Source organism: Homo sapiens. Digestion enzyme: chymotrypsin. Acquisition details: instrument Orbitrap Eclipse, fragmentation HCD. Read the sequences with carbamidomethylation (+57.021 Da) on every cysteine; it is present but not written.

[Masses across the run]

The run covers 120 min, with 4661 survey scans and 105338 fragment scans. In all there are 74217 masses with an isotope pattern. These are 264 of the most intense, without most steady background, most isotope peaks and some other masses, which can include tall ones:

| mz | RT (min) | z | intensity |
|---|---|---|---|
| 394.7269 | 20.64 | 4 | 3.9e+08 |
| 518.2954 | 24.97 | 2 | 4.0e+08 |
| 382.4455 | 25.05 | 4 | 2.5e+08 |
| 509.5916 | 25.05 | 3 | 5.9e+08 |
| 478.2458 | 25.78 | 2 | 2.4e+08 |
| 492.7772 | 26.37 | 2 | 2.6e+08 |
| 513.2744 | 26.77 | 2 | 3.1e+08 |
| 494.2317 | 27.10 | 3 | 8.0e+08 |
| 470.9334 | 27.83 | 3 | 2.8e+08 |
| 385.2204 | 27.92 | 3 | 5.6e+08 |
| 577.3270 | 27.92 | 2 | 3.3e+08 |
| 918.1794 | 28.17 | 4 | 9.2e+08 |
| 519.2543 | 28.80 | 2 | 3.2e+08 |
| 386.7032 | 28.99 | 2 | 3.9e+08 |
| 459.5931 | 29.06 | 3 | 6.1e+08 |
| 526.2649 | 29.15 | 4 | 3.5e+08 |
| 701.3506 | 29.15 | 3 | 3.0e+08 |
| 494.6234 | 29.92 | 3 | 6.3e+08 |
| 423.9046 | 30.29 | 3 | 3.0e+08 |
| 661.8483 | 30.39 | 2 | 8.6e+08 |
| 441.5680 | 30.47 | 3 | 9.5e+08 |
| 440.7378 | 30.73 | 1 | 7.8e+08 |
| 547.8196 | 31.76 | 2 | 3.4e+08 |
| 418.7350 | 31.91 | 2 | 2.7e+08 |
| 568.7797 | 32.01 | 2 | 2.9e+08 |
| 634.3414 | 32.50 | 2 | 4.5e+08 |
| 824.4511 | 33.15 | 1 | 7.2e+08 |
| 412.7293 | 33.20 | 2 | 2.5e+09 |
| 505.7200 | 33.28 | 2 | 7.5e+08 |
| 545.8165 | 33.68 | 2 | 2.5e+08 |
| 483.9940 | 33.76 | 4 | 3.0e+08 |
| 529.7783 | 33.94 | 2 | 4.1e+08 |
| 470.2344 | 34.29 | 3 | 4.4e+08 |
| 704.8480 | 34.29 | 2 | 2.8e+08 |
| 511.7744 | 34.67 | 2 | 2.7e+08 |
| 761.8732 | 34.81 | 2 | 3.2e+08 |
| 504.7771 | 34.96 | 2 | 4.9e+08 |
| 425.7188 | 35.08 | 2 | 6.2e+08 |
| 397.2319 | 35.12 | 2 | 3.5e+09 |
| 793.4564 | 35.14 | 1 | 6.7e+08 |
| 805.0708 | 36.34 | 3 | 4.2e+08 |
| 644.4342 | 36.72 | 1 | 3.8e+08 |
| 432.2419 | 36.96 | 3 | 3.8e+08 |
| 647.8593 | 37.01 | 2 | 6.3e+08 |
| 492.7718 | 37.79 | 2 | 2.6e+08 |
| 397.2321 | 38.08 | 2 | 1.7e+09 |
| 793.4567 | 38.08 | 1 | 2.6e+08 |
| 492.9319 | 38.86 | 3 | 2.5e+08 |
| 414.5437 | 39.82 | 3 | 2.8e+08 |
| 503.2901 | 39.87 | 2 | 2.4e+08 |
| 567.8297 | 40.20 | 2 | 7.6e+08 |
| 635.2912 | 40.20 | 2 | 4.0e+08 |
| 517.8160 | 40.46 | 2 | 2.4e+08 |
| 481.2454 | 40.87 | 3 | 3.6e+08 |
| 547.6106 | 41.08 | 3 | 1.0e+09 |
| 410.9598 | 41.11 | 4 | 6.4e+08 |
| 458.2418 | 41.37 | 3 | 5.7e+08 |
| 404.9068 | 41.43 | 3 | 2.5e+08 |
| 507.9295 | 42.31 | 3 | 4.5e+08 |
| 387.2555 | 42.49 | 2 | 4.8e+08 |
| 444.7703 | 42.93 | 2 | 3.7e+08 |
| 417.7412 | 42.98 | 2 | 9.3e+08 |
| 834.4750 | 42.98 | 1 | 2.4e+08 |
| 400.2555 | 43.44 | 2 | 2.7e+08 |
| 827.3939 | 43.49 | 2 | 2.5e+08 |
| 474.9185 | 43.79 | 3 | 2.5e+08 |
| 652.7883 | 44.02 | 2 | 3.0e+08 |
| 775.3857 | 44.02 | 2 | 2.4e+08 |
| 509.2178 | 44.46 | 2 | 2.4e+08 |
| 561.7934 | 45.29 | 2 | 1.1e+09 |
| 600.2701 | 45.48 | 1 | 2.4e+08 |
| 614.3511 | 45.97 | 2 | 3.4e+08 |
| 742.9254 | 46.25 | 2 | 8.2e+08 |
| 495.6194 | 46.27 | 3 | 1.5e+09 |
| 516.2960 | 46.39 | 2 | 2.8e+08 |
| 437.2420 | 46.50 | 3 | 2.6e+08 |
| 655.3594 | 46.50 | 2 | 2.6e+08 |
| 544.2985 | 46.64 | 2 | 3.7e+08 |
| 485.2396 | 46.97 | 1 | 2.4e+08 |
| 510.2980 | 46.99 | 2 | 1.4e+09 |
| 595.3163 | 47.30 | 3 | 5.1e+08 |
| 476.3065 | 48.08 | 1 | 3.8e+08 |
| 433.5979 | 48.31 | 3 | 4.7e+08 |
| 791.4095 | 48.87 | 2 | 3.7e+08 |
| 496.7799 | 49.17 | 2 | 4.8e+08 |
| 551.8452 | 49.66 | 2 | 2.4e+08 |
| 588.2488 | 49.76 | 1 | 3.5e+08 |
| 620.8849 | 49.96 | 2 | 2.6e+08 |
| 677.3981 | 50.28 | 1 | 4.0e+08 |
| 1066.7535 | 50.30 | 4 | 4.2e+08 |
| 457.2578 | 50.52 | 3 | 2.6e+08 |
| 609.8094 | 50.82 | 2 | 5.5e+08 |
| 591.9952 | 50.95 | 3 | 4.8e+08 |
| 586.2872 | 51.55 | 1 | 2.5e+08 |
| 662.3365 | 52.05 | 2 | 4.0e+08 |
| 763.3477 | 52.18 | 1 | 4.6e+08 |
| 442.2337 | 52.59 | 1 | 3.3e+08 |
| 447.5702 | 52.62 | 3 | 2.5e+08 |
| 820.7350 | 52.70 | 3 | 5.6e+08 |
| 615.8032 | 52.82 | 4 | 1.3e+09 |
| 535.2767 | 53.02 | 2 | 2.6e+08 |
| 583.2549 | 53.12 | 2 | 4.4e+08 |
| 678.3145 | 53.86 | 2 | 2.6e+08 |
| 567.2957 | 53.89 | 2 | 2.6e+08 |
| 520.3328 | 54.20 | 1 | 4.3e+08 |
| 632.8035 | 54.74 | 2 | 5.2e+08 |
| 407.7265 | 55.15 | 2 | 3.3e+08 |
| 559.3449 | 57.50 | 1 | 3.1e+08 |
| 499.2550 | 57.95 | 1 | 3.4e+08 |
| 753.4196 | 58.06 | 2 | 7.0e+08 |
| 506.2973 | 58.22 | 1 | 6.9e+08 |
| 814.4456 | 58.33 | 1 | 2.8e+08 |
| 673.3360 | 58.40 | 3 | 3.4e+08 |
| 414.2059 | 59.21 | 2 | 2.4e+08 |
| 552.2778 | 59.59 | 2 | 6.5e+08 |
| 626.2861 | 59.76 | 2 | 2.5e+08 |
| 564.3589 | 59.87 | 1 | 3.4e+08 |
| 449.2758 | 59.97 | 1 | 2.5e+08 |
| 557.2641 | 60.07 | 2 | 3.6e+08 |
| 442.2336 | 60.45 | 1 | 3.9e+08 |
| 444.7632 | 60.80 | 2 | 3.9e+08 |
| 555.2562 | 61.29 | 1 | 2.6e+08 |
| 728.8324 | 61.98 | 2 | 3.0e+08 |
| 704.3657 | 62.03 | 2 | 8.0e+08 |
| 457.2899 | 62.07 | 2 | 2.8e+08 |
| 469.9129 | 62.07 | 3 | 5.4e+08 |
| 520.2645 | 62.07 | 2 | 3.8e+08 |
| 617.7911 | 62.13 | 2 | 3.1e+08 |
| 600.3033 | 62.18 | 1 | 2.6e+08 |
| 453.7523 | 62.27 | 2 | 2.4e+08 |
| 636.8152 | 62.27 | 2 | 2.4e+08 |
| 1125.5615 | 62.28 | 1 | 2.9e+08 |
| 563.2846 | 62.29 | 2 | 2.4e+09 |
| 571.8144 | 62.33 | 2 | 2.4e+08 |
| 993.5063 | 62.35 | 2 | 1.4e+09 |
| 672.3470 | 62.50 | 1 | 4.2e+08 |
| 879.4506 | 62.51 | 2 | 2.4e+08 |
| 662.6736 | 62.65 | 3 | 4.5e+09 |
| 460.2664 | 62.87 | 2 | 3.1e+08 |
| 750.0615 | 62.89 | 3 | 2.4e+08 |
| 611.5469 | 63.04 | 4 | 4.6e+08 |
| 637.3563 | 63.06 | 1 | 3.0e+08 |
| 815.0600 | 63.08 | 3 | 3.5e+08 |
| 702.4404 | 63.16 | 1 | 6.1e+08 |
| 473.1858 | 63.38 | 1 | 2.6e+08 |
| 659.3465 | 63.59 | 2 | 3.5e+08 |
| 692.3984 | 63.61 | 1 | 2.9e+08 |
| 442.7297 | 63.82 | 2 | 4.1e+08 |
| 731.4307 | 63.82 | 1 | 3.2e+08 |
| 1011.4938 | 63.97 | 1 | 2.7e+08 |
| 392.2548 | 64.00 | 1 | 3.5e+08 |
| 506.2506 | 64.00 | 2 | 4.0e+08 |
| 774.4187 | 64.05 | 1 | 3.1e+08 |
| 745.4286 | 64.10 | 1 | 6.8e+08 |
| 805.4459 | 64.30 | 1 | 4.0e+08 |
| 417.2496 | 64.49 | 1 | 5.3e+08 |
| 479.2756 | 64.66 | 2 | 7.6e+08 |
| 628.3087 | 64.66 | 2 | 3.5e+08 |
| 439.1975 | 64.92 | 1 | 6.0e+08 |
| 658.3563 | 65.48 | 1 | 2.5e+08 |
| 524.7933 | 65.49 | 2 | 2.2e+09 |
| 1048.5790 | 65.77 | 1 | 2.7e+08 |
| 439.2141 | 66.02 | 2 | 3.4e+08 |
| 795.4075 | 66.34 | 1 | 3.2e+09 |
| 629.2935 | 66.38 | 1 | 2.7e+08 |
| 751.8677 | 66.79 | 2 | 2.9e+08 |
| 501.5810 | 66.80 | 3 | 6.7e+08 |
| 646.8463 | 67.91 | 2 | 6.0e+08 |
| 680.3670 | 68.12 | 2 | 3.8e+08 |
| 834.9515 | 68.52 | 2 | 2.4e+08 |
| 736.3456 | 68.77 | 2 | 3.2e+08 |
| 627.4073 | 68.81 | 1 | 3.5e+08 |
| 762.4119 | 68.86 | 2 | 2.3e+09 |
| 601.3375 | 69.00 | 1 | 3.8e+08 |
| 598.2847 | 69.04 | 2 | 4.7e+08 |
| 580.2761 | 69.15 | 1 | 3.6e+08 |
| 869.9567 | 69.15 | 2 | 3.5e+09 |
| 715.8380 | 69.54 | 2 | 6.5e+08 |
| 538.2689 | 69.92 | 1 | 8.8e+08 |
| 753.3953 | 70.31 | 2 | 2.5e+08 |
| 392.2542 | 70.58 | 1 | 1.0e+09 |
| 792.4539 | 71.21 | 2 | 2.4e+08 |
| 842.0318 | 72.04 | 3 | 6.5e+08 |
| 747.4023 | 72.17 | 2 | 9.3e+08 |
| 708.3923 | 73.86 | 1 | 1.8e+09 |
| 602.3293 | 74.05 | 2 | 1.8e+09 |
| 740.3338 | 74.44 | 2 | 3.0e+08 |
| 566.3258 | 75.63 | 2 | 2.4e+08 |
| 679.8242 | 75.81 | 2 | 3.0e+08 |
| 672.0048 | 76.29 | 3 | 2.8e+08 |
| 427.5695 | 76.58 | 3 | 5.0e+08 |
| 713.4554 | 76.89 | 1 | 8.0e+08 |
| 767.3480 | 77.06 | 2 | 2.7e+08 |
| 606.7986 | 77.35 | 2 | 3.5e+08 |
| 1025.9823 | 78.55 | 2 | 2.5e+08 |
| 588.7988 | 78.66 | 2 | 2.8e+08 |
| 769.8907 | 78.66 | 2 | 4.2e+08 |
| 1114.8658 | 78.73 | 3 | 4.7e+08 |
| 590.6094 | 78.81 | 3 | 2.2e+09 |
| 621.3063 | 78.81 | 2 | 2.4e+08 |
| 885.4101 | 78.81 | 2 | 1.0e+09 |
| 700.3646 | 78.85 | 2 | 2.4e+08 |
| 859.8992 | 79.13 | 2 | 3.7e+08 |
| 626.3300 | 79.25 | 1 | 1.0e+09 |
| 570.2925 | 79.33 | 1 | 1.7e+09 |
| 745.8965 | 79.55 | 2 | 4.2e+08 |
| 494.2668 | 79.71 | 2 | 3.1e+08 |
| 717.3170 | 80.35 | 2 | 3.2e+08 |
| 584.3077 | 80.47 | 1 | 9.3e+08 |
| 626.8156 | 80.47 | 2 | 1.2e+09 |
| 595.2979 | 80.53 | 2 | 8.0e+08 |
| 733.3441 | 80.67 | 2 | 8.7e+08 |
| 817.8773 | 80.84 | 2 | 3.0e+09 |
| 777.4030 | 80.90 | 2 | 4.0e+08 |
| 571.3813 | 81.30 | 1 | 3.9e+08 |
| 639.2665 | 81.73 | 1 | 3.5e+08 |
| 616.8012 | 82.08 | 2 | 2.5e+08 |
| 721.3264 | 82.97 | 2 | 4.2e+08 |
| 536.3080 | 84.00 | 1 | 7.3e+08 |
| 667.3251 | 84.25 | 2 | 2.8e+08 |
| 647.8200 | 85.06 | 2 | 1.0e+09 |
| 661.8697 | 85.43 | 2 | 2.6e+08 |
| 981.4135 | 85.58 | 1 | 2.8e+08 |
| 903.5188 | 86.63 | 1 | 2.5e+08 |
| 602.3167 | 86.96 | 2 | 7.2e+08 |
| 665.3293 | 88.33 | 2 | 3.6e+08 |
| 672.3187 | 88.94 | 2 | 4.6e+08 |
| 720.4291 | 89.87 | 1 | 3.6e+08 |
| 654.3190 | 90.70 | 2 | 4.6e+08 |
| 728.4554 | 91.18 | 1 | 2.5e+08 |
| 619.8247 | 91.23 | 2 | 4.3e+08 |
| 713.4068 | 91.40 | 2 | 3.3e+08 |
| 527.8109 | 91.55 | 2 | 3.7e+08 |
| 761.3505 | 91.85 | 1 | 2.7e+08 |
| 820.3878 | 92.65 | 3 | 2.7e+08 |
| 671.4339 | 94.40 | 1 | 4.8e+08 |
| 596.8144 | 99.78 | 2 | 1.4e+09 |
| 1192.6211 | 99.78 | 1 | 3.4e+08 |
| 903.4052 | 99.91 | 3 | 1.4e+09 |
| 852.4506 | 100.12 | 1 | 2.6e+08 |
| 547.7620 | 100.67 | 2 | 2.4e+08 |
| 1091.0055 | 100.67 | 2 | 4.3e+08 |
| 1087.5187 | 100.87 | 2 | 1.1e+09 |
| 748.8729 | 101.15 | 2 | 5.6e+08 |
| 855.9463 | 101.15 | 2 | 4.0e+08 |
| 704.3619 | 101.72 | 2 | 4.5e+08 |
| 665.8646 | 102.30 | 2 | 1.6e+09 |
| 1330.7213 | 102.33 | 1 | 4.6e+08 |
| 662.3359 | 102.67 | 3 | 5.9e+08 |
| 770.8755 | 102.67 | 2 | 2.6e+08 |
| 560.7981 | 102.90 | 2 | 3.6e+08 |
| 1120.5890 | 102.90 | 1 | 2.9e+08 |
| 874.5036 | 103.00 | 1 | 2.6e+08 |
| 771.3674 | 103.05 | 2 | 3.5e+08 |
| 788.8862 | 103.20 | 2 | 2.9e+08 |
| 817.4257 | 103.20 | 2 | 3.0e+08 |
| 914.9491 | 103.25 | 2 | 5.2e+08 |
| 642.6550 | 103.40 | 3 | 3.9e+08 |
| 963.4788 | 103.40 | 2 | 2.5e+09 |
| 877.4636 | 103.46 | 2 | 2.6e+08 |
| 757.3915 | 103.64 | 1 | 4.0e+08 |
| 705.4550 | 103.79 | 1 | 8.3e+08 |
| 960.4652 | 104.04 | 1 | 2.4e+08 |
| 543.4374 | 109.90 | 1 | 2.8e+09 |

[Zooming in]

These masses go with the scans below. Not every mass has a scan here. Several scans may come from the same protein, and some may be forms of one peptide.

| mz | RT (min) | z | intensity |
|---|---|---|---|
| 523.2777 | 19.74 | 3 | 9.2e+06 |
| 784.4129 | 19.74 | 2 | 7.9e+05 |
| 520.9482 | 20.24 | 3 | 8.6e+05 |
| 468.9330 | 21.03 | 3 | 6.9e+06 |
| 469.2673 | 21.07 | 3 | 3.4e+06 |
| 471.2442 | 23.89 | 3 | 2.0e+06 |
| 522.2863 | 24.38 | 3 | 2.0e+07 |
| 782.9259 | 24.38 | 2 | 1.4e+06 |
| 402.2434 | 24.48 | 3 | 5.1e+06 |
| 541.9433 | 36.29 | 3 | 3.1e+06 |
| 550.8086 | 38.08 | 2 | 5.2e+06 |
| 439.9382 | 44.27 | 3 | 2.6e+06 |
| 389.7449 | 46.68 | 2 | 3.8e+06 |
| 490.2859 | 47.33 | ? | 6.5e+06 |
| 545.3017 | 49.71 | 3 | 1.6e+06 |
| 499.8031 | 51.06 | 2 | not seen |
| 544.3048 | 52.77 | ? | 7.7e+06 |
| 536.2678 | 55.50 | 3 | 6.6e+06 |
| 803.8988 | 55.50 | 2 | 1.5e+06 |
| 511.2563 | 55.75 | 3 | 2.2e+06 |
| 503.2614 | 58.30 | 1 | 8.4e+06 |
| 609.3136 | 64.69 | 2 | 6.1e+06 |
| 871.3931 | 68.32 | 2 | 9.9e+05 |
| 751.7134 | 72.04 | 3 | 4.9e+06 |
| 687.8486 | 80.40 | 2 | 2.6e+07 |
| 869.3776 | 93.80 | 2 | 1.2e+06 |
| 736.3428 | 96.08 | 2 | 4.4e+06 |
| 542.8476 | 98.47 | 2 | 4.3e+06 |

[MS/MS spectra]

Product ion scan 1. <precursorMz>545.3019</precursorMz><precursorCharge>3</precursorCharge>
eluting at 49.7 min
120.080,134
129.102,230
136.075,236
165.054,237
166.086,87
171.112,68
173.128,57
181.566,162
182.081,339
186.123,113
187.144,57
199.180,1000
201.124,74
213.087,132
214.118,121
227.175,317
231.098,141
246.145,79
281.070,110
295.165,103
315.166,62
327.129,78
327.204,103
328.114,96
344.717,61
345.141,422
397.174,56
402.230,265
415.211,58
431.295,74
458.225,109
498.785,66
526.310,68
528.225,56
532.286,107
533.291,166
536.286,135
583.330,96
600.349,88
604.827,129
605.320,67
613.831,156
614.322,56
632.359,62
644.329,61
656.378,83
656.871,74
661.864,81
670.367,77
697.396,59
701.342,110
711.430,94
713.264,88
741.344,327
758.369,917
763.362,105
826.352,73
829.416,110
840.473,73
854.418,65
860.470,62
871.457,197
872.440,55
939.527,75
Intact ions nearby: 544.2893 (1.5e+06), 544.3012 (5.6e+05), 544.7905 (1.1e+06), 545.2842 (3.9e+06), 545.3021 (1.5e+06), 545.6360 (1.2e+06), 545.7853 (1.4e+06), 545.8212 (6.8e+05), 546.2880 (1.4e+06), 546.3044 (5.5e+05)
Labelled peaks: 182.081 y1, 295.165 y2, 526.310 b4, 583.330 b5, 711.430 b6, 840.473 b7, 939.527 b8, 498.785 b9++, 613.831 b11++, 670.367 b12++, 604.827 b11-H2O++, 605.320 b11-NH3++, 661.864 b12-NH3++, 136.075 immonium Y
Ranked matches: {"LRQQGKEVGETLLY": "99%"}

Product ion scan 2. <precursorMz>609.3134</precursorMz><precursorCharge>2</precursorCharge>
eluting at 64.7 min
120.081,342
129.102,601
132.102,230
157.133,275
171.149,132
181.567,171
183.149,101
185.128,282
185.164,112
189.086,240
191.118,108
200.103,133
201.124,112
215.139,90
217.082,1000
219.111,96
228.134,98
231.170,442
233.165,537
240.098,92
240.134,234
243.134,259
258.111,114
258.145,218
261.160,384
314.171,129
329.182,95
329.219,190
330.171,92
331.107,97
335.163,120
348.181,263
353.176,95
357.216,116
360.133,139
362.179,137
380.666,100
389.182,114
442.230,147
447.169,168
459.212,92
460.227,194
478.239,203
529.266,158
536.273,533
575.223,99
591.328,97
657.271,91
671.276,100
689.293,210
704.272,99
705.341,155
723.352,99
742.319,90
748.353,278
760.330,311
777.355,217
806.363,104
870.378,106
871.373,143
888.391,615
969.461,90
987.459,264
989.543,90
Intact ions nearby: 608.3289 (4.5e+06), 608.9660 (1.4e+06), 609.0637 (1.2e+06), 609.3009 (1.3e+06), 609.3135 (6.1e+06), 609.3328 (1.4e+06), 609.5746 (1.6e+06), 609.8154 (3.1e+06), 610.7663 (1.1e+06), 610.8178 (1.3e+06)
Labelled peaks: 132.102 y1, 231.170 y2, 185.128 b2, 314.171 b3, 442.230 b4, 529.266 b5, 689.293 b6, 760.330 b7, 888.391 b8, 987.459 b9, 671.276 b6-H2O, 742.319 b7-H2O, 870.378 b8-H2O, 871.373 b8-NH3, 157.133 a2, 360.133 CAQ internal, 447.169 QSCA internal
Ranked matches: {"ALEQSCAQVVL": "99%"}

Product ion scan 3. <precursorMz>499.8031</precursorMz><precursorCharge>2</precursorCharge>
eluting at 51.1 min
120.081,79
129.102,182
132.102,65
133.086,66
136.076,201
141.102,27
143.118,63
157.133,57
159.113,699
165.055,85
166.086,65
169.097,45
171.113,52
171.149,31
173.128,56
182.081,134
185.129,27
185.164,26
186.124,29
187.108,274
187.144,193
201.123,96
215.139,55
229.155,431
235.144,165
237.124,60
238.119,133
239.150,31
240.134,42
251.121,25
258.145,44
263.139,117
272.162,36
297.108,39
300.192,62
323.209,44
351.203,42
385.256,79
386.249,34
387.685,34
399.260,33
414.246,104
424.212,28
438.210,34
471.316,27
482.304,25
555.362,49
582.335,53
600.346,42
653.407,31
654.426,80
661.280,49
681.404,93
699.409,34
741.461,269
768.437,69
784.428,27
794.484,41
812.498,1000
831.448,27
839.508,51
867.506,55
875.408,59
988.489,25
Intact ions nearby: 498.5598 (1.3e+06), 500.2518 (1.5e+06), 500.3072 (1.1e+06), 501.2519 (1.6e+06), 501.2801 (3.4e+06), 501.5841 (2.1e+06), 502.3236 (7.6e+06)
Labelled peaks: 132.102 y1, 399.260 y4, 555.362 y5, 654.426 y6, 741.461 y7, 812.498 y8, 187.108 b2, 258.145 b3, 600.346 b6, 768.437 b8, 867.506 b9, 794.484 y8-H2O, 169.097 b2-H2O, 240.134 b3-H2O, 582.335 b6-H2O, 159.113 a2, 839.508 a9, 143.118 VA-CO internal, 171.113 VA internal, 414.246 ASVR internal
Ranked matches: {"SVASVRPAVL": "99%"}

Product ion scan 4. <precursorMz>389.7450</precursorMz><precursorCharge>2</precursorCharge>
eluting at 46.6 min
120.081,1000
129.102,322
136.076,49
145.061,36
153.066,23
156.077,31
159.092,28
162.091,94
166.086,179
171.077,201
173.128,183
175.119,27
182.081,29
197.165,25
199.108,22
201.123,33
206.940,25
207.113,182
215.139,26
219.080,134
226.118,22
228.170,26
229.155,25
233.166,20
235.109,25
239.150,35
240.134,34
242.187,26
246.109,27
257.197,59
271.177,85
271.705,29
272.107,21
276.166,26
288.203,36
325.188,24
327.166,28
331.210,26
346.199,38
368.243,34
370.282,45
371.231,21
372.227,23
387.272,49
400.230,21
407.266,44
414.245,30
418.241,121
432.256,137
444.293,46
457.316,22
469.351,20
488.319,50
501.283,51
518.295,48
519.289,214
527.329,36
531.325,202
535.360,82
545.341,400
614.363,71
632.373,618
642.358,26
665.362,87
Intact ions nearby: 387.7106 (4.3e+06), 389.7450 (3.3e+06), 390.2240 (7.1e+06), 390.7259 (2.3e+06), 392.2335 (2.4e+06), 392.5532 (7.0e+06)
Labelled peaks: none made
Ranked matches: unidentified

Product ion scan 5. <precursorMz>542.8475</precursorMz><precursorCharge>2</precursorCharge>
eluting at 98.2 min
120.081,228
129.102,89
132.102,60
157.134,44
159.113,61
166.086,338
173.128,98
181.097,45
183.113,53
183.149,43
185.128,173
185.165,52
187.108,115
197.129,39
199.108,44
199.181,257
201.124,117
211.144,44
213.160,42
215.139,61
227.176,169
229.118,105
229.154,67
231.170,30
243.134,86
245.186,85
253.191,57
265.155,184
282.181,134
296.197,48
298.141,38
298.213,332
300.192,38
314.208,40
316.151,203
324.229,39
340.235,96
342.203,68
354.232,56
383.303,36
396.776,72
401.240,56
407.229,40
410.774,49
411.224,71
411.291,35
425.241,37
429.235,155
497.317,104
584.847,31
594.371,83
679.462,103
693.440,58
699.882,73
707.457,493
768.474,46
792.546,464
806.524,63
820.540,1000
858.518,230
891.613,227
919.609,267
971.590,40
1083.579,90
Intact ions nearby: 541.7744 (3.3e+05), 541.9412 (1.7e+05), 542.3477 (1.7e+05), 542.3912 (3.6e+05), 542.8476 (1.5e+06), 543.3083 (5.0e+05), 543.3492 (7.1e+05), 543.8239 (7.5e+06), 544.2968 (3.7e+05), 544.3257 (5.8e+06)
Labelled peaks: 166.086 y1, 265.155 y2, 858.518 y7, 227.176 b2, 497.317 b4, 594.371 b5, 707.457 b6, 354.232 b6++, 820.540 b7, 410.774 b7++, 919.609 b8, 199.181 a2, 679.462 a6, 792.546 a7, 891.613 a8, 183.149 PI-CO internal, 185.165 IV-CO internal, 211.144 PI internal, 213.160 IV internal, 324.229 PII internal, 120.081 immonium F
Ranked matches: {"LINRPIIVF": "99%"}

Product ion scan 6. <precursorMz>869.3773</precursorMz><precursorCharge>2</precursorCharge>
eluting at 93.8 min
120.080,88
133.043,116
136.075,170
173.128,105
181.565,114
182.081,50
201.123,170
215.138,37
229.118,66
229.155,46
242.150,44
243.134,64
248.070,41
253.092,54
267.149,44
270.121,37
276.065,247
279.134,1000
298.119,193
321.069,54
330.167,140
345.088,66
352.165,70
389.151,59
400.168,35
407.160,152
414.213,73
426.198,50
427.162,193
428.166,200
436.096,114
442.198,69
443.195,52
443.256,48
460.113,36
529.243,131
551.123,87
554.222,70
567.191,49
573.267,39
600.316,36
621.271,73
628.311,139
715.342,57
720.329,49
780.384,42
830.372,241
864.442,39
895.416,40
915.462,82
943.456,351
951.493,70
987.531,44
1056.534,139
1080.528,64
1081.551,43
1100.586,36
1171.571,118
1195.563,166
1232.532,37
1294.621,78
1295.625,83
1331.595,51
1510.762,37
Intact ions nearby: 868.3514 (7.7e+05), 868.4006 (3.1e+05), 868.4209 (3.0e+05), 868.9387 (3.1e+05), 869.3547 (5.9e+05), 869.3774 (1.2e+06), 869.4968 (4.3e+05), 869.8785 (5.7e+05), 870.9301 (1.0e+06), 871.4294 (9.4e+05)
Labelled peaks: 407.160 y3, 567.191 y4, 414.213 b3, 529.243 b4, 628.311 b5, 715.342 b6, 830.372 b7, 943.456 b8, 1056.534 b9, 1171.571 b10, 1331.595 b11, 229.118 y2-H2O, 389.151 y3-H2O, 600.316 a5, 915.462 a8, 352.165 HDV internal, 436.096 DCC internal, 551.123 DCCD internal, 133.043 immonium C(cam), 136.075 immonium Y
Ranked matches: {"YIHDVSDLIDCCDL": "99%"}
Likely co-fragmented peptide: SLELVDESGEIRATAF, charge 2, m/z 868.94; its peaks: 201.123 b2, 330.167 b3, 951.493 y9, 1080.528 y10, 1195.563 y11

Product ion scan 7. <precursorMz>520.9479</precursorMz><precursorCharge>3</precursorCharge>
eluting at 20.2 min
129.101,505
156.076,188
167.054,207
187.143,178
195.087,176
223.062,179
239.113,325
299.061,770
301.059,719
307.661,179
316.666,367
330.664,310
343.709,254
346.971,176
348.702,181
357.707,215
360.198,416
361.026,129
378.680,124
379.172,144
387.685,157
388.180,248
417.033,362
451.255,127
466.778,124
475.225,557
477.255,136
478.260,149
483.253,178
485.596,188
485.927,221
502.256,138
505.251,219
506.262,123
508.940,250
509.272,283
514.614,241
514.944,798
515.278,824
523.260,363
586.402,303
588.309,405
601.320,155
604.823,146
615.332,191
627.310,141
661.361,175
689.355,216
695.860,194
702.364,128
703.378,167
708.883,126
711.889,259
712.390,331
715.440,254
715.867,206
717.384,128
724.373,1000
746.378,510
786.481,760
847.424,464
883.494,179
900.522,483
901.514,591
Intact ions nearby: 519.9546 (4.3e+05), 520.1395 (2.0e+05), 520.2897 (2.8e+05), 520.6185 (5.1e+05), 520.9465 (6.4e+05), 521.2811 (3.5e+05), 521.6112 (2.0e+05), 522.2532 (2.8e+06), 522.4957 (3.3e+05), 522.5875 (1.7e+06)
Labelled peaks: 360.198 y3, 475.225 y4, 588.309 y5, 689.355 y6, 746.378 y7, 847.424 y8, 695.860 y12++, 724.373 y13++, 483.253 y13+++, 615.332 b5, 357.707 b6++, 601.320 b11++, 715.867 y13-NH3++, 348.702 b6-H2O++, 478.260 b9-H2O++, 514.944 parent-H2O+++, 502.256 GCRK internal, 515.278 parent-H2O+++ 13C
Ranked matches: {"IGCRKVTGTLDANR": "99%"}

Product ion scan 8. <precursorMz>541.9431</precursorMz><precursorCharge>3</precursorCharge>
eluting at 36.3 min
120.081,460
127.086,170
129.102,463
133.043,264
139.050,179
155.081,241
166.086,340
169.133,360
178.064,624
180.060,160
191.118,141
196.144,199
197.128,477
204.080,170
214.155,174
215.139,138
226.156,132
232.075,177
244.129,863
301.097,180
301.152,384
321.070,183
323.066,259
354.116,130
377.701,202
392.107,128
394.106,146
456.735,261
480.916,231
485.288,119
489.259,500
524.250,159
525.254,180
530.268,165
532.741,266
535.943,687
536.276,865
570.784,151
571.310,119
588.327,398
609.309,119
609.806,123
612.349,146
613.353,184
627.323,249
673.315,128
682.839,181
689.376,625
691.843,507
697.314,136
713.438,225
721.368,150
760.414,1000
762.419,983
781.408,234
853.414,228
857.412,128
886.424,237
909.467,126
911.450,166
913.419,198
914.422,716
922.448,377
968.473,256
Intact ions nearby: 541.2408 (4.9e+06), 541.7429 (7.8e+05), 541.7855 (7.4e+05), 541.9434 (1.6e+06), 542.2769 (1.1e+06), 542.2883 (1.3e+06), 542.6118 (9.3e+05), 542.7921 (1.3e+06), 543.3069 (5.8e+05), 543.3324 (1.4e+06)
Labelled peaks: 166.086 y1, 525.254 y4, 377.701 y6++, 570.784 y9++, 627.323 y10++, 691.843 y11++, 682.839 y11-H2O++, 853.414 b7-NH3, 721.368 b12-NH3++, 214.155 a2, 535.943 parent-H2O+++, 536.276 parent-NH3+++, 120.081 immonium F, 133.043 immonium C(cam)
Ranked matches: {"QLEIDRDTKKCAF": "99%"}
Likely co-fragmented peptide: CCATVGRAW, charge 2, m/z 540.74; its peaks: 321.070 b2, 392.107 b3, 489.259 y4, 588.327 y5, 689.376 y6, 760.414 y7

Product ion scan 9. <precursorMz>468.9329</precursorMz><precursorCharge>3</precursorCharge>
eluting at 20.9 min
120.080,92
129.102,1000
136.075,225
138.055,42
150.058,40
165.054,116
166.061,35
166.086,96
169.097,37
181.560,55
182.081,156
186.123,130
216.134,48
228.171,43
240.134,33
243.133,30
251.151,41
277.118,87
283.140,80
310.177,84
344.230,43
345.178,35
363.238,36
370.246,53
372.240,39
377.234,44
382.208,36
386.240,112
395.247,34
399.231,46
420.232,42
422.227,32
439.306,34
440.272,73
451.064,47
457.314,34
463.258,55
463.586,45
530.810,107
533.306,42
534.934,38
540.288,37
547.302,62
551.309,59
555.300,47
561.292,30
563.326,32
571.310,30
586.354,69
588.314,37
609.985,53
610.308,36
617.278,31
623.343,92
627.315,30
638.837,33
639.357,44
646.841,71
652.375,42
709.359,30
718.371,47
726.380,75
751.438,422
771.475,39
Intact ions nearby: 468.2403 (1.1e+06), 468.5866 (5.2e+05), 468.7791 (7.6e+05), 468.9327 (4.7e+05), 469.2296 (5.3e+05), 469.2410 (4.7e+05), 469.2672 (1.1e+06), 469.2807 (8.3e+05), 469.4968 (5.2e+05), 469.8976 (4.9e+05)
Labelled peaks: 182.081 y1, 310.177 y2, 551.309 y5, 530.810 y10++, 638.837 y12++, 216.134 b2, 345.178 b3, 627.315 b6, 726.380 b7, 463.258 b9++, 709.359 b7-NH3, 136.075 immonium Y
Ranked matches: {"KSEPGQVKAAVKY": "99%"}

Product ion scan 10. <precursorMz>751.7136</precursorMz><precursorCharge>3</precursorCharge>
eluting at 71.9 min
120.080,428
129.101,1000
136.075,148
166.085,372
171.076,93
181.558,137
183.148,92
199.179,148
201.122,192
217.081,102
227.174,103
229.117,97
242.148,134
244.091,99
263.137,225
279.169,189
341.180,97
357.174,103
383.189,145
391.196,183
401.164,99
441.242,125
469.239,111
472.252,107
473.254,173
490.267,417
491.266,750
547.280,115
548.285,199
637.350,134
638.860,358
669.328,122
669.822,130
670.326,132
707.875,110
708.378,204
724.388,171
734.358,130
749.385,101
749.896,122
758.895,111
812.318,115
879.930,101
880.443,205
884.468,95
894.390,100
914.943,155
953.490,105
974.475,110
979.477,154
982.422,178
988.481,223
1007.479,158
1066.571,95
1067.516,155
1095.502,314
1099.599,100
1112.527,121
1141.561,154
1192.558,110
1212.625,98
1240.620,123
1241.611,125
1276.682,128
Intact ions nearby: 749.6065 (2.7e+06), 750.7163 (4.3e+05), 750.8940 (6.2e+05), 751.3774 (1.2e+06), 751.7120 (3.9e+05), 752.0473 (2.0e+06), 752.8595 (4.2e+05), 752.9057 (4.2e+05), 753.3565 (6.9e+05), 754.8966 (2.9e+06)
Labelled peaks: 166.085 y1, 279.169 y2, 201.122 b2, 1099.599 b11, 707.875 b14++, 974.475 y19-H2O++, 914.943 b19-NH3++, 120.080 immonium F
Ranked matches: {"VTSKKN[Deamidated]GQLAASVETAGDSELF": "75%"}

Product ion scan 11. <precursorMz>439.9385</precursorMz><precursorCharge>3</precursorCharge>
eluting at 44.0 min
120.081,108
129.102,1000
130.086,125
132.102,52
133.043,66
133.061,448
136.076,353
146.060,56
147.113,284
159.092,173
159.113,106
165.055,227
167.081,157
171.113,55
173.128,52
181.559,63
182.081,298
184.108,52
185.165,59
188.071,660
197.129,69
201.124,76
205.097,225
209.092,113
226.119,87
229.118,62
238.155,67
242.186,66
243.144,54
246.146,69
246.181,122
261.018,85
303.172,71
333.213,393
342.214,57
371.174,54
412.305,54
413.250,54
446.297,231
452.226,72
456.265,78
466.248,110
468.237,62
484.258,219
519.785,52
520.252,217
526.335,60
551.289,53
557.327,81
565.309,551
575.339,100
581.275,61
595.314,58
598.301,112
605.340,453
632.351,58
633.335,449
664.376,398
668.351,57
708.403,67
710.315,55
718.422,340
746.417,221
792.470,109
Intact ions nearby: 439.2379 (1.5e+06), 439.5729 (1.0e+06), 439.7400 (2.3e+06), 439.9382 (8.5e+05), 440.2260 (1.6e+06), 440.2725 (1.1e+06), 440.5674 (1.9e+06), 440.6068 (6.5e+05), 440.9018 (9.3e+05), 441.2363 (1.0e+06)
Labelled peaks: 132.102 y1, 565.309 y5, 664.376 y6, 792.470 y7, 243.144 b2, 342.214 b3, 413.250 b4, 526.335 b5, 226.119 b2-NH3, 136.076 immonium Y
Ranked matches: {"NKVAIKVGGRYL": "98%"}

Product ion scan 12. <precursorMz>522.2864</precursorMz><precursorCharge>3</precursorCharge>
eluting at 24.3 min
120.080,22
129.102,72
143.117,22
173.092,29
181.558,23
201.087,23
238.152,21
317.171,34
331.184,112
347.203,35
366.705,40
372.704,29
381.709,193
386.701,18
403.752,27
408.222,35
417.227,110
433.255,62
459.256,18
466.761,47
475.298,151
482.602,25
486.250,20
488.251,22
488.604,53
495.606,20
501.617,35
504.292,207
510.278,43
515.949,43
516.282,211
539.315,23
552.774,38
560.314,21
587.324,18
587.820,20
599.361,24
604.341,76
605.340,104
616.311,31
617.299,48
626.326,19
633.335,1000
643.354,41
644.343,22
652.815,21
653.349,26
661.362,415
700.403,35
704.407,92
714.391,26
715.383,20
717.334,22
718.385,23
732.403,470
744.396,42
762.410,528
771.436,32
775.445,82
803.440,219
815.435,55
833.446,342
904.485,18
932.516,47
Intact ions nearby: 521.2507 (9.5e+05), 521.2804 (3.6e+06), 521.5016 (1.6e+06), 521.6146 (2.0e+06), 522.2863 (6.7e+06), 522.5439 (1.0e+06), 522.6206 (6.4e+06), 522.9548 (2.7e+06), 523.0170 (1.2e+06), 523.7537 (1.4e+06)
Labelled peaks: 347.203 y3, 475.298 y4, 238.152 y4++, 604.341 y5, 661.362 y6, 331.184 y6++, 762.410 y7, 381.709 y7++, 833.446 y8, 417.227 y8++, 932.516 y9, 466.761 y9++, 433.255 b3, 504.292 b4, 633.335 b5, 317.171 b5++, 732.403 b6, 366.705 b6++, 803.440 b7, 904.485 b8, 173.092 y2-H2O, 643.354 y6-H2O, 744.396 y7-H2O, 372.704 y7-H2O++, 815.435 y8-H2O, 408.222 y8-H2O++, 616.311 b5-NH3, 714.391 b6-H2O, 715.383 b6-NH3, 605.340 a5, 704.407 a6, 775.445 a7, 516.282 parent-H2O+++, 201.087 AE internal
Ranked matches: {"RYLAEVATGEKRAT": "90%"}

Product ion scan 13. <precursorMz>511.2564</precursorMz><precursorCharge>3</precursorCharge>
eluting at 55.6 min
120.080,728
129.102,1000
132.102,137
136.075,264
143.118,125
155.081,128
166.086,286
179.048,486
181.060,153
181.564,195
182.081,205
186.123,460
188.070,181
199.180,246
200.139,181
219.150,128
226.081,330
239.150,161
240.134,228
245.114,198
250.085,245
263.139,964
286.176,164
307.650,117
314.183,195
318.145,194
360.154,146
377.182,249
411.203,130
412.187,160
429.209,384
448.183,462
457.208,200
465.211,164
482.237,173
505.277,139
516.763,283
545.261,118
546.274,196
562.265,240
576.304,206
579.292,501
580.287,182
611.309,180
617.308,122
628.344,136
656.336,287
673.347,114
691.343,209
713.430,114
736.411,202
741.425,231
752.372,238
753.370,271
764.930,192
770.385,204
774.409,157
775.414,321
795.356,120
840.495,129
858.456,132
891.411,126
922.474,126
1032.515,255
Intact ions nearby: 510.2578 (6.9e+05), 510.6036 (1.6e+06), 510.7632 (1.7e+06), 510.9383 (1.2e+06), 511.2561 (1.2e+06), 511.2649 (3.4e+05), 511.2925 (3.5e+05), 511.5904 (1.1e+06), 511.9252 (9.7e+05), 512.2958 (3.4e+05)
Labelled peaks: 166.086 y1, 263.139 y2, 377.182 y3, 505.277 y4, 691.343 y6, 1032.515 y9, 516.763 y9++, 360.154 y3-NH3, 226.081 b2-H2O, 482.237 b4-H2O, 579.292 b5-H2O, 314.183 AKN internal, 429.209 DAKN internal, 457.208 PPFD internal, 656.336 PPFDAK internal, 120.080 immonium F
Ranked matches: {"ENQKPPFDAKNPF": "99%"}

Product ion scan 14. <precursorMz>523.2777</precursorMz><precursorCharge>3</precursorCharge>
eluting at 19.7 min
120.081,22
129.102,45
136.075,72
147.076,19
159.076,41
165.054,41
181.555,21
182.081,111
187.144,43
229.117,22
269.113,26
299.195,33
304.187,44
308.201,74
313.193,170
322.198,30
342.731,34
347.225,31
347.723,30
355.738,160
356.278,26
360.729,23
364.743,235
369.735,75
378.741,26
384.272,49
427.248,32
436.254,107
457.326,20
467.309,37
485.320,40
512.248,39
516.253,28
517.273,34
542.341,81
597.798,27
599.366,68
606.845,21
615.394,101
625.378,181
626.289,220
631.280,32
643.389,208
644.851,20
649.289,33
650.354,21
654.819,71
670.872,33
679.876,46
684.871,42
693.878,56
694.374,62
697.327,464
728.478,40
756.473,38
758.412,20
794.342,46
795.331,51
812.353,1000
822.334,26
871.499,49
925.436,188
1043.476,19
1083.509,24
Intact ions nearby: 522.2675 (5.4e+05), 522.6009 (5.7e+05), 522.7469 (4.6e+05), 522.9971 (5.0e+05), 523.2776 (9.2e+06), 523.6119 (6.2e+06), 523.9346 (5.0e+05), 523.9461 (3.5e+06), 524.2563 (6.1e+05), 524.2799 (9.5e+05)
Labelled peaks: 182.081 y1, 269.113 y2, 512.248 y4, 626.289 y5, 697.327 y6, 812.353 y7, 925.436 y8, 1083.509 y10, 384.272 b3, 485.320 b4, 542.341 b5, 643.389 b6, 322.198 b6++, 756.473 b7, 378.741 b7++, 871.499 b8, 436.254 b8++, 606.845 b11++, 650.354 b12++, 693.878 b13++, 794.342 y7-H2O, 795.331 y7-NH3, 467.309 b4-H2O, 625.378 b6-H2O, 313.193 b6-H2O++, 369.735 b7-H2O++, 427.248 b8-H2O++, 684.871 b13-H2O++, 356.278 a3, 457.326 a4, 615.394 a6, 728.478 a7, 517.273 parent-H2O+++, 159.076 TG internal, 229.117 LD internal, 136.075 immonium Y, 694.374 b13++ 13C
Ranked matches: {"RKVTGTLDANRSSY": "99%"}

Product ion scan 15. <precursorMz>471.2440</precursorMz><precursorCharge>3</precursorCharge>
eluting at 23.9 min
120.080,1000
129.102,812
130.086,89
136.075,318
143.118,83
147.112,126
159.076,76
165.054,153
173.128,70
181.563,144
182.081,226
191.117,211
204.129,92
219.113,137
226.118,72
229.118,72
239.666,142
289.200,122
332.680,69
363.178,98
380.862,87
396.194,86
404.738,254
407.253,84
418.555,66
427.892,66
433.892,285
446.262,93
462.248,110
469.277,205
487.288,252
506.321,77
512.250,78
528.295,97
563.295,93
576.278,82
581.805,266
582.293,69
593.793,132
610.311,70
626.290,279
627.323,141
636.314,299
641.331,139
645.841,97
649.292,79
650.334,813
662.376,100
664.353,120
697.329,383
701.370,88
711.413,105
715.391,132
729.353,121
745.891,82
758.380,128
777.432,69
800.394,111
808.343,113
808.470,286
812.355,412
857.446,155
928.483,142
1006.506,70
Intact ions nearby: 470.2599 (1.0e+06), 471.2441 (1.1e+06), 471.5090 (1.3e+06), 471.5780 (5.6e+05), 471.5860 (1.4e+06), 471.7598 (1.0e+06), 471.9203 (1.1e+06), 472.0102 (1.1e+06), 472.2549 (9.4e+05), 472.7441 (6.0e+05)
Compared with scan 14, this peptide measures about 156.10 Da lighter. Shared peaks include that scan's y1, y4, y5, y6 and y7. Shifted by that mass: scan 14's b6 to 487.288 (b5 here), b8 to 715.391 (b7 here).
Labelled peaks: 182.081 y1, 512.250 y4, 626.290 y5, 697.329 y6, 812.355 y7, 487.288 b5, 715.391 b7, 469.277 b5-H2O, 563.295 b11-H2O++, 136.075 immonium Y
Ranked matches: {"KVTGTLDANRSSY": "99%"}

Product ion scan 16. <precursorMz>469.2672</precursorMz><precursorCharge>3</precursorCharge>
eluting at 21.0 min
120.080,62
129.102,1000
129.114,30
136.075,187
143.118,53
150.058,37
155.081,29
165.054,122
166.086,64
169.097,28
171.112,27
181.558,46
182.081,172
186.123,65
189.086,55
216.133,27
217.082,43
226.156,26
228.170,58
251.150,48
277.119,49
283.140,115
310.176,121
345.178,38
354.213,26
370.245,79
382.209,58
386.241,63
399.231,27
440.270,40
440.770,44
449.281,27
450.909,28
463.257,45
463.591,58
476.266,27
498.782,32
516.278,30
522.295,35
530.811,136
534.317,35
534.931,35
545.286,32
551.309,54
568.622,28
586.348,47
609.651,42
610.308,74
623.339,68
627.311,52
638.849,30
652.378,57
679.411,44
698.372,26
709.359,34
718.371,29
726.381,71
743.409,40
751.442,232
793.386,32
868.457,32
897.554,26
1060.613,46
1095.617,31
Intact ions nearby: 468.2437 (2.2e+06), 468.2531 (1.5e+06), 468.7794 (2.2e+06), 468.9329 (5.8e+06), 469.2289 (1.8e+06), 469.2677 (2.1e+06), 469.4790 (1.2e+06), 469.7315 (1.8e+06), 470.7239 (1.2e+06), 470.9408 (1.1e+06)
Labelled peaks: 182.081 y1, 310.176 y2, 551.309 y5, 679.411 y6, 1060.613 y10, 530.811 y10++, 354.213 y10+++, 638.849 y12++, 216.133 b2, 345.178 b3, 627.311 b6, 726.381 b7, 463.257 b9++, 498.782 b10++, 1095.617 b11, 522.295 y10-NH3++, 709.359 b7-NH3, 283.140 PGQ internal, 370.245 VKAA internal, 382.209 PGQV internal, 136.075 immonium Y
Ranked matches: {"KSEPGQVKAAVKY at M+1": "99%"}

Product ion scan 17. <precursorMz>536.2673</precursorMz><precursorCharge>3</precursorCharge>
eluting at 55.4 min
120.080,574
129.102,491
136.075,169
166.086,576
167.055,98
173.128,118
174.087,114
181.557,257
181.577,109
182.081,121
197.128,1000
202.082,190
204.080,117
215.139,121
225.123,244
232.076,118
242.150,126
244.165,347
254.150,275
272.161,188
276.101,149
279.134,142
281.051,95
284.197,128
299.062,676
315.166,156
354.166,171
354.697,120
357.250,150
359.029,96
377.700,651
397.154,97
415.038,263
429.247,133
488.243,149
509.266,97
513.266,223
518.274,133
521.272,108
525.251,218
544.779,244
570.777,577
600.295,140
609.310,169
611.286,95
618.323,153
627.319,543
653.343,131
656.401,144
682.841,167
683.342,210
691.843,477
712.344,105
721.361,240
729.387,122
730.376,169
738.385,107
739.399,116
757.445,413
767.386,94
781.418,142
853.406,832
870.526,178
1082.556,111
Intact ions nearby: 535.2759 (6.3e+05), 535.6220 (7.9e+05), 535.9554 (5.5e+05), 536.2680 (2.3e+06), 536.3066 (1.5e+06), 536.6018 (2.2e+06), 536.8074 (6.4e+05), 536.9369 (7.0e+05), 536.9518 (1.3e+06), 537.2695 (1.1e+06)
Compared with scan 8, this peptide measures about 17.03 Da lighter. Recurring here: scan 8's y1, y4, y6++, y9++, y10++ and y11++.
Labelled peaks: 166.086 y1, 397.154 y3, 525.251 y4, 653.343 y5, 377.700 y6++, 513.266 y8++, 570.777 y9++, 627.319 y10++, 691.843 y11++, 225.123 b2, 354.166 b3, 738.385 b6, 853.406 b7, 1082.556 b9, 721.361 b12++, 682.841 y11-H2O++, 197.128 a2, 204.080 CA-CO internal, 232.076 CA internal, 518.274 TKKC internal, 120.080 immonium F, 683.342 y11-H2O++ 13C
Ranked matches: {"[Gln->pyro-Glu]-QLEIDRDTKKCAF": "99%"}

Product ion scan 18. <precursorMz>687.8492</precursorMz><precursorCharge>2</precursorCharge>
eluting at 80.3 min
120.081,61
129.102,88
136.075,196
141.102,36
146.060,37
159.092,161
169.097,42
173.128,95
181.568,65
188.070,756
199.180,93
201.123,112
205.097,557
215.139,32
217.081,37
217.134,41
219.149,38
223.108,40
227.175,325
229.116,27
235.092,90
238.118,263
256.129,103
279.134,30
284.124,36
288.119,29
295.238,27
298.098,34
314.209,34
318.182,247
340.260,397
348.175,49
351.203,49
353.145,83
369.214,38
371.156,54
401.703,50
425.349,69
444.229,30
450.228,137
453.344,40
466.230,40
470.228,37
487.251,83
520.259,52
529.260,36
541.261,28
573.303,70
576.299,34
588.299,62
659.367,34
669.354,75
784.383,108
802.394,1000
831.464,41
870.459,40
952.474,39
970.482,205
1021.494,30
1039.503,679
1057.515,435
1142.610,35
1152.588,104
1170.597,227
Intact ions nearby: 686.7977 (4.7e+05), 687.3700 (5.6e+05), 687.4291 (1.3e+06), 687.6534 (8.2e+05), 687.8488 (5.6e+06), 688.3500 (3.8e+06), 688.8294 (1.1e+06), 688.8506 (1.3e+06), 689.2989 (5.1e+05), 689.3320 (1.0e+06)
Labelled peaks: 205.097 y1, 318.182 y2, 573.303 y5, 487.251 b5, 588.299 b6, 802.394 b8, 401.703 b8++, 450.228 b9++, 970.482 b10, 1057.515 b11, 529.260 b11++, 1170.597 b12, 470.228 b5-NH3, 669.354 b7-H2O, 784.383 b8-H2O, 952.474 b10-H2O, 1039.503 b11-H2O, 520.259 b11-H2O++, 1152.588 b12-H2O, 1142.610 a12, 141.102 PA-CO internal, 169.097 PA internal, 173.128 TV-CO internal, 201.123 TV internal, 238.118 PAS-H2O internal, 256.129 PAS internal, 284.124 DPA internal, 288.119 SAE internal, 369.214 PASL internal, 371.156 DPAS internal, 159.092 immonium W
Ranked matches: {"KASAETVDPASLW": "99%"}

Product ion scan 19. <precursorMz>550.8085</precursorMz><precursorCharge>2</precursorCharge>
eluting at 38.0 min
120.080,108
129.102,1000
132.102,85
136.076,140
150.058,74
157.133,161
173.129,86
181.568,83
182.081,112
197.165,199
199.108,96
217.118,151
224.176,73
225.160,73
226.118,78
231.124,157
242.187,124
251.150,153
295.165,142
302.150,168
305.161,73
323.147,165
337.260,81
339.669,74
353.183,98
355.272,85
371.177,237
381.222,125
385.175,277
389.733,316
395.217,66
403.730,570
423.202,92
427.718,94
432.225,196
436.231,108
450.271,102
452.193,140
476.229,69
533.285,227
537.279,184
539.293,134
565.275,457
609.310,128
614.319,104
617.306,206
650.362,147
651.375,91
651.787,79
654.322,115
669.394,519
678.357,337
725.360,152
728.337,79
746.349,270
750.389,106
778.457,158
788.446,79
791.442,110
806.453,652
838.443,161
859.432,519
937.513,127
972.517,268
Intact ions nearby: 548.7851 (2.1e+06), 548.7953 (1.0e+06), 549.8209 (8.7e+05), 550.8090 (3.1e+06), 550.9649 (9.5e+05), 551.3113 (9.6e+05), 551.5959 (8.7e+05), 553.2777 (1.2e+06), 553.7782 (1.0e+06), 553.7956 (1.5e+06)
Labelled peaks: 182.081 y1, 295.165 y2, 432.225 y3, 617.306 y6, 746.349 y7, 859.432 y8, 972.517 y9, 242.187 b2, 355.272 b3, 669.394 b7, 806.453 b8, 403.730 b8++, 728.337 y7-H2O, 224.176 b2-H2O, 225.160 b2-NH3, 337.260 b3-H2O, 788.446 b8-H2O, 395.217 b8-NH3++, 778.457 a8, 323.147 GGAH internal, 136.076 immonium Y
Ranked matches: {"KLIEGGAHIY": "99%"}

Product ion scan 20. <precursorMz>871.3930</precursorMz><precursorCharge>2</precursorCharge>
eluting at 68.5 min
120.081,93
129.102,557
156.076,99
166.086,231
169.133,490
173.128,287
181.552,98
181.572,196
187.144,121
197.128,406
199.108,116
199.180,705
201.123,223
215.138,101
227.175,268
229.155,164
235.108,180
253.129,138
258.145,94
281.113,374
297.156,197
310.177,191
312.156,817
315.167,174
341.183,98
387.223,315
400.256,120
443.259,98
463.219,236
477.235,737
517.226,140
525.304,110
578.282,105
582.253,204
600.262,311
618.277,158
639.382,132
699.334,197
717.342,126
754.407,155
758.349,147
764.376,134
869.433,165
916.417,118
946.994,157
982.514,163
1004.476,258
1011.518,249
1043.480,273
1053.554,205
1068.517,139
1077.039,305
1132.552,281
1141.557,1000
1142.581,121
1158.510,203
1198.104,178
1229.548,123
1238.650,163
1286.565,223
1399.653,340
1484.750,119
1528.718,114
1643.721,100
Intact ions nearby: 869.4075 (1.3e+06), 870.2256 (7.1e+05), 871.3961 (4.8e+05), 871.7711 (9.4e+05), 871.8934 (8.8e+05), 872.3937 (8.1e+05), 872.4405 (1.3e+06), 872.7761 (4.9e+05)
Labelled peaks: 166.086 y1, 281.113 y2, 477.235 y4, 578.282 y5, 201.123 b2, 258.145 b3, 618.277 b7, 717.342 b8, 600.262 b7-H2O, 699.334 b8-H2O, 173.128 a2, 120.081 immonium F
Ranked matches: {"TVGSDSAVTSSGDTPVDF": "90%"}

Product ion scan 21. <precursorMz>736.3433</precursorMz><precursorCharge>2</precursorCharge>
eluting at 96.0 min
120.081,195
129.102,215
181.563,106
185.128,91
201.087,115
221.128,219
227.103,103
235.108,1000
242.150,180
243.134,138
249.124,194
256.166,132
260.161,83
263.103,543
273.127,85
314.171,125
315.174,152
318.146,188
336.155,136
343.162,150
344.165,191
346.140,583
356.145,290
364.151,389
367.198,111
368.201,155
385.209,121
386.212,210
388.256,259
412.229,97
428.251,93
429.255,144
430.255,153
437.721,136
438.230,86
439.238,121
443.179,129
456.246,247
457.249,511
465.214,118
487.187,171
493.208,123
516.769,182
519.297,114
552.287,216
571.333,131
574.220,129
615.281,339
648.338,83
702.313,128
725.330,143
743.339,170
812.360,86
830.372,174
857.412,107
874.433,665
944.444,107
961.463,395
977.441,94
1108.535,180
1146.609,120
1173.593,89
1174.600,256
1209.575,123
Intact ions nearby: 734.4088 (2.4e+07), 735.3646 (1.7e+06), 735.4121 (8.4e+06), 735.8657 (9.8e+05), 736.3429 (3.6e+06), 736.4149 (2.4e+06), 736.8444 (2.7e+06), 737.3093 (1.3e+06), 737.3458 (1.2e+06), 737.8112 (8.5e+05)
Labelled peaks: 260.161 y2, 388.256 y3, 519.297 y4, 648.338 y5, 874.433 y7, 437.721 y7++, 961.463 y8, 1108.535 y9, 1209.575 y10, 263.103 b2, 364.151 b3, 242.150 y2-H2O, 243.134 y2-NH3, 857.412 y7-NH3, 944.444 y8-NH3, 346.140 b3-H2O, 493.208 b4-H2O, 235.108 a2, 336.155 a3, 221.128 FT-CO internal, 227.103 PE internal, 249.124 FT internal, 356.145 PEE internal, 443.179 SPEE internal, 487.187 PEEM internal, 615.281 PEEMK internal, 743.339 PEEMKQ internal, 120.081 immonium F
Ranked matches: {"DFTFSPEEMKQL": "99%"}

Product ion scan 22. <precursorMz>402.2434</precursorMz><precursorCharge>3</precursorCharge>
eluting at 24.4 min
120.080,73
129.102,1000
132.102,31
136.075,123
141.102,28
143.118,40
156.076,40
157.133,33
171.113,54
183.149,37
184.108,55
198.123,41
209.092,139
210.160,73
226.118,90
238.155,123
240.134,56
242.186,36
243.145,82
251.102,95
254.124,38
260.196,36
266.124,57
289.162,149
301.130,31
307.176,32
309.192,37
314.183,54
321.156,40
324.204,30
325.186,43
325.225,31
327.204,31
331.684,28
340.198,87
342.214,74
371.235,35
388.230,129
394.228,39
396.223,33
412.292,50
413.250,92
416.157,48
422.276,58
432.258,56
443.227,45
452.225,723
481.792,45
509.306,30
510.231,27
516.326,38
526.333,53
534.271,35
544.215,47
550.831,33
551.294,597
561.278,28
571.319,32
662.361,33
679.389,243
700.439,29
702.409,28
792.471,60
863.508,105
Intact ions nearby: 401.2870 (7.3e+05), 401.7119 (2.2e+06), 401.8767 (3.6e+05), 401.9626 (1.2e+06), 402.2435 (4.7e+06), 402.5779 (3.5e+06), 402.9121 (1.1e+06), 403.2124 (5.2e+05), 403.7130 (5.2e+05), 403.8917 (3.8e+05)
Relative to scan 11, the neutral mass is about 113.09 Da lighter. The peaks in common include scan 11's b2, b3, b4 and b5. Shifted by that mass: that scan's y5 to 452.225 (y4 here), y6 to 551.294 (y5 here), y7 to 679.389 (y6 here).
Labelled peaks: 452.225 y4, 551.294 y5, 679.389 y6, 340.198 y6++, 792.471 y7, 863.508 y8, 432.258 y8++, 481.792 y9++, 243.145 b2, 342.214 b3, 413.250 b4, 526.333 b5, 321.156 y2-NH3, 534.271 y5-NH3, 662.361 y6-NH3, 331.684 y6-NH3++, 388.230 y7-NH3++, 226.118 b2-NH3, 324.204 b3-H2O, 325.186 b3-NH3, 396.223 b4-NH3, 198.123 b4-H2O++, 509.306 b5-NH3, 143.118 VA-CO internal, 171.113 VA internal, 242.186 IK internal, 412.292 KVAI internal, 136.075 immonium Y
Ranked matches: {"NKVAIKVGGRY": "99%"}

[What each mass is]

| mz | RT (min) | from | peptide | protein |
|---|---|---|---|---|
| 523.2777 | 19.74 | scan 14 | RKVTGTLDANRSSY | FSCN1 |
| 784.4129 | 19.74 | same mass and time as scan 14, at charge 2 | RKVTGTLDANRSSY | FSCN1 |
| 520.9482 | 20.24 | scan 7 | IGCRKVTGTLDANR | FSCN1 |
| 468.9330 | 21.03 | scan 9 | KSEPGQVKAAVKY | AKR1A1 |
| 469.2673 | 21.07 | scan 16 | KSEPGQVKAAVKY at M+1 | AKR1A1 |
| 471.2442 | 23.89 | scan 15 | KVTGTLDANRSSY | FSCN1 |
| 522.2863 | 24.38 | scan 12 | RYLAEVATGEKRAT | - |
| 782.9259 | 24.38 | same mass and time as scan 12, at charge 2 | RYLAEVATGEKRAT | - |
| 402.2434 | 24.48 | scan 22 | NKVAIKVGGRY | FSCN1 |
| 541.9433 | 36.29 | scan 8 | QLEIDRDTKKCAF | FSCN1 |
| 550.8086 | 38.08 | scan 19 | KLIEGGAHIY | POR |
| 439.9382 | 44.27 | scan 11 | NKVAIKVGGRYL | FSCN1 |
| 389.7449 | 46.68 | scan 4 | unlabelled | - |
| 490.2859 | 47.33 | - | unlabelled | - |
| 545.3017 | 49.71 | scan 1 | LRQQGKEVGETLLY | POR |
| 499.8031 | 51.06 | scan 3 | SVASVRPAVL | AKR1A1 |
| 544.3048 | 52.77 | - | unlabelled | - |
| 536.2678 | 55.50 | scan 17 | [Gln->pyro-Glu]-QLEIDRDTKKCAF | FSCN1 |
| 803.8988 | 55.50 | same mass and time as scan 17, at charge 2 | [Gln->pyro-Glu]-QLEIDRDTKKCAF | FSCN1 |
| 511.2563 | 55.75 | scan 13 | ENQKPPFDAKNPF | POR |
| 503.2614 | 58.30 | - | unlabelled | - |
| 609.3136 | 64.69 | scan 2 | ALEQSCAQVVL | FSCN1 |
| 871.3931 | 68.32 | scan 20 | TVGSDSAVTSSGDTPVDF | FSCN1 |
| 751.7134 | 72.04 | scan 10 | VTSKKN[Deamidated]GQLAASVETAGDSELF (uncertain) | FSCN1, if the peptide is right |
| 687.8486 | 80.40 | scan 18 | KASAETVDPASLW | FSCN1 |
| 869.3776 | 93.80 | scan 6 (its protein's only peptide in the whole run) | YIHDVSDLIDCCDL | SRGAP3 (rests on one peptide) |
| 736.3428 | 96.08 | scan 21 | DFTFSPEEMKQL | AKR1A1 |
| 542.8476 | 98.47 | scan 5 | LINRPIIVF | FSCN1 |

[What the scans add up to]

- Scans 1, 13 and 19: 3 peptides of NADPH--cytochrome P450 reductase (POR, P16435). These scans cover residues 270-282, 550-563 and 618-627 of its 677 residues.
- Scans 2, 5, 7, 8, 11, 14, 15, 17, 18, 20 and 22: 10 peptides of Fascin (FSCN1, Q16658). These scans cover residues 255-265, 295-307, 380-388, 395-411, 434-451, 459-470 and 479-491 of its 493 residues. Scan 10 may belong here too.
- Scans 3, 9, 16 and 21: 3 peptides of Aldo-keto reductase family 1 member A1 (AKR1A1, P14550). These scans cover residues 23-35, 174-183 and 278-289 of its 325 residues.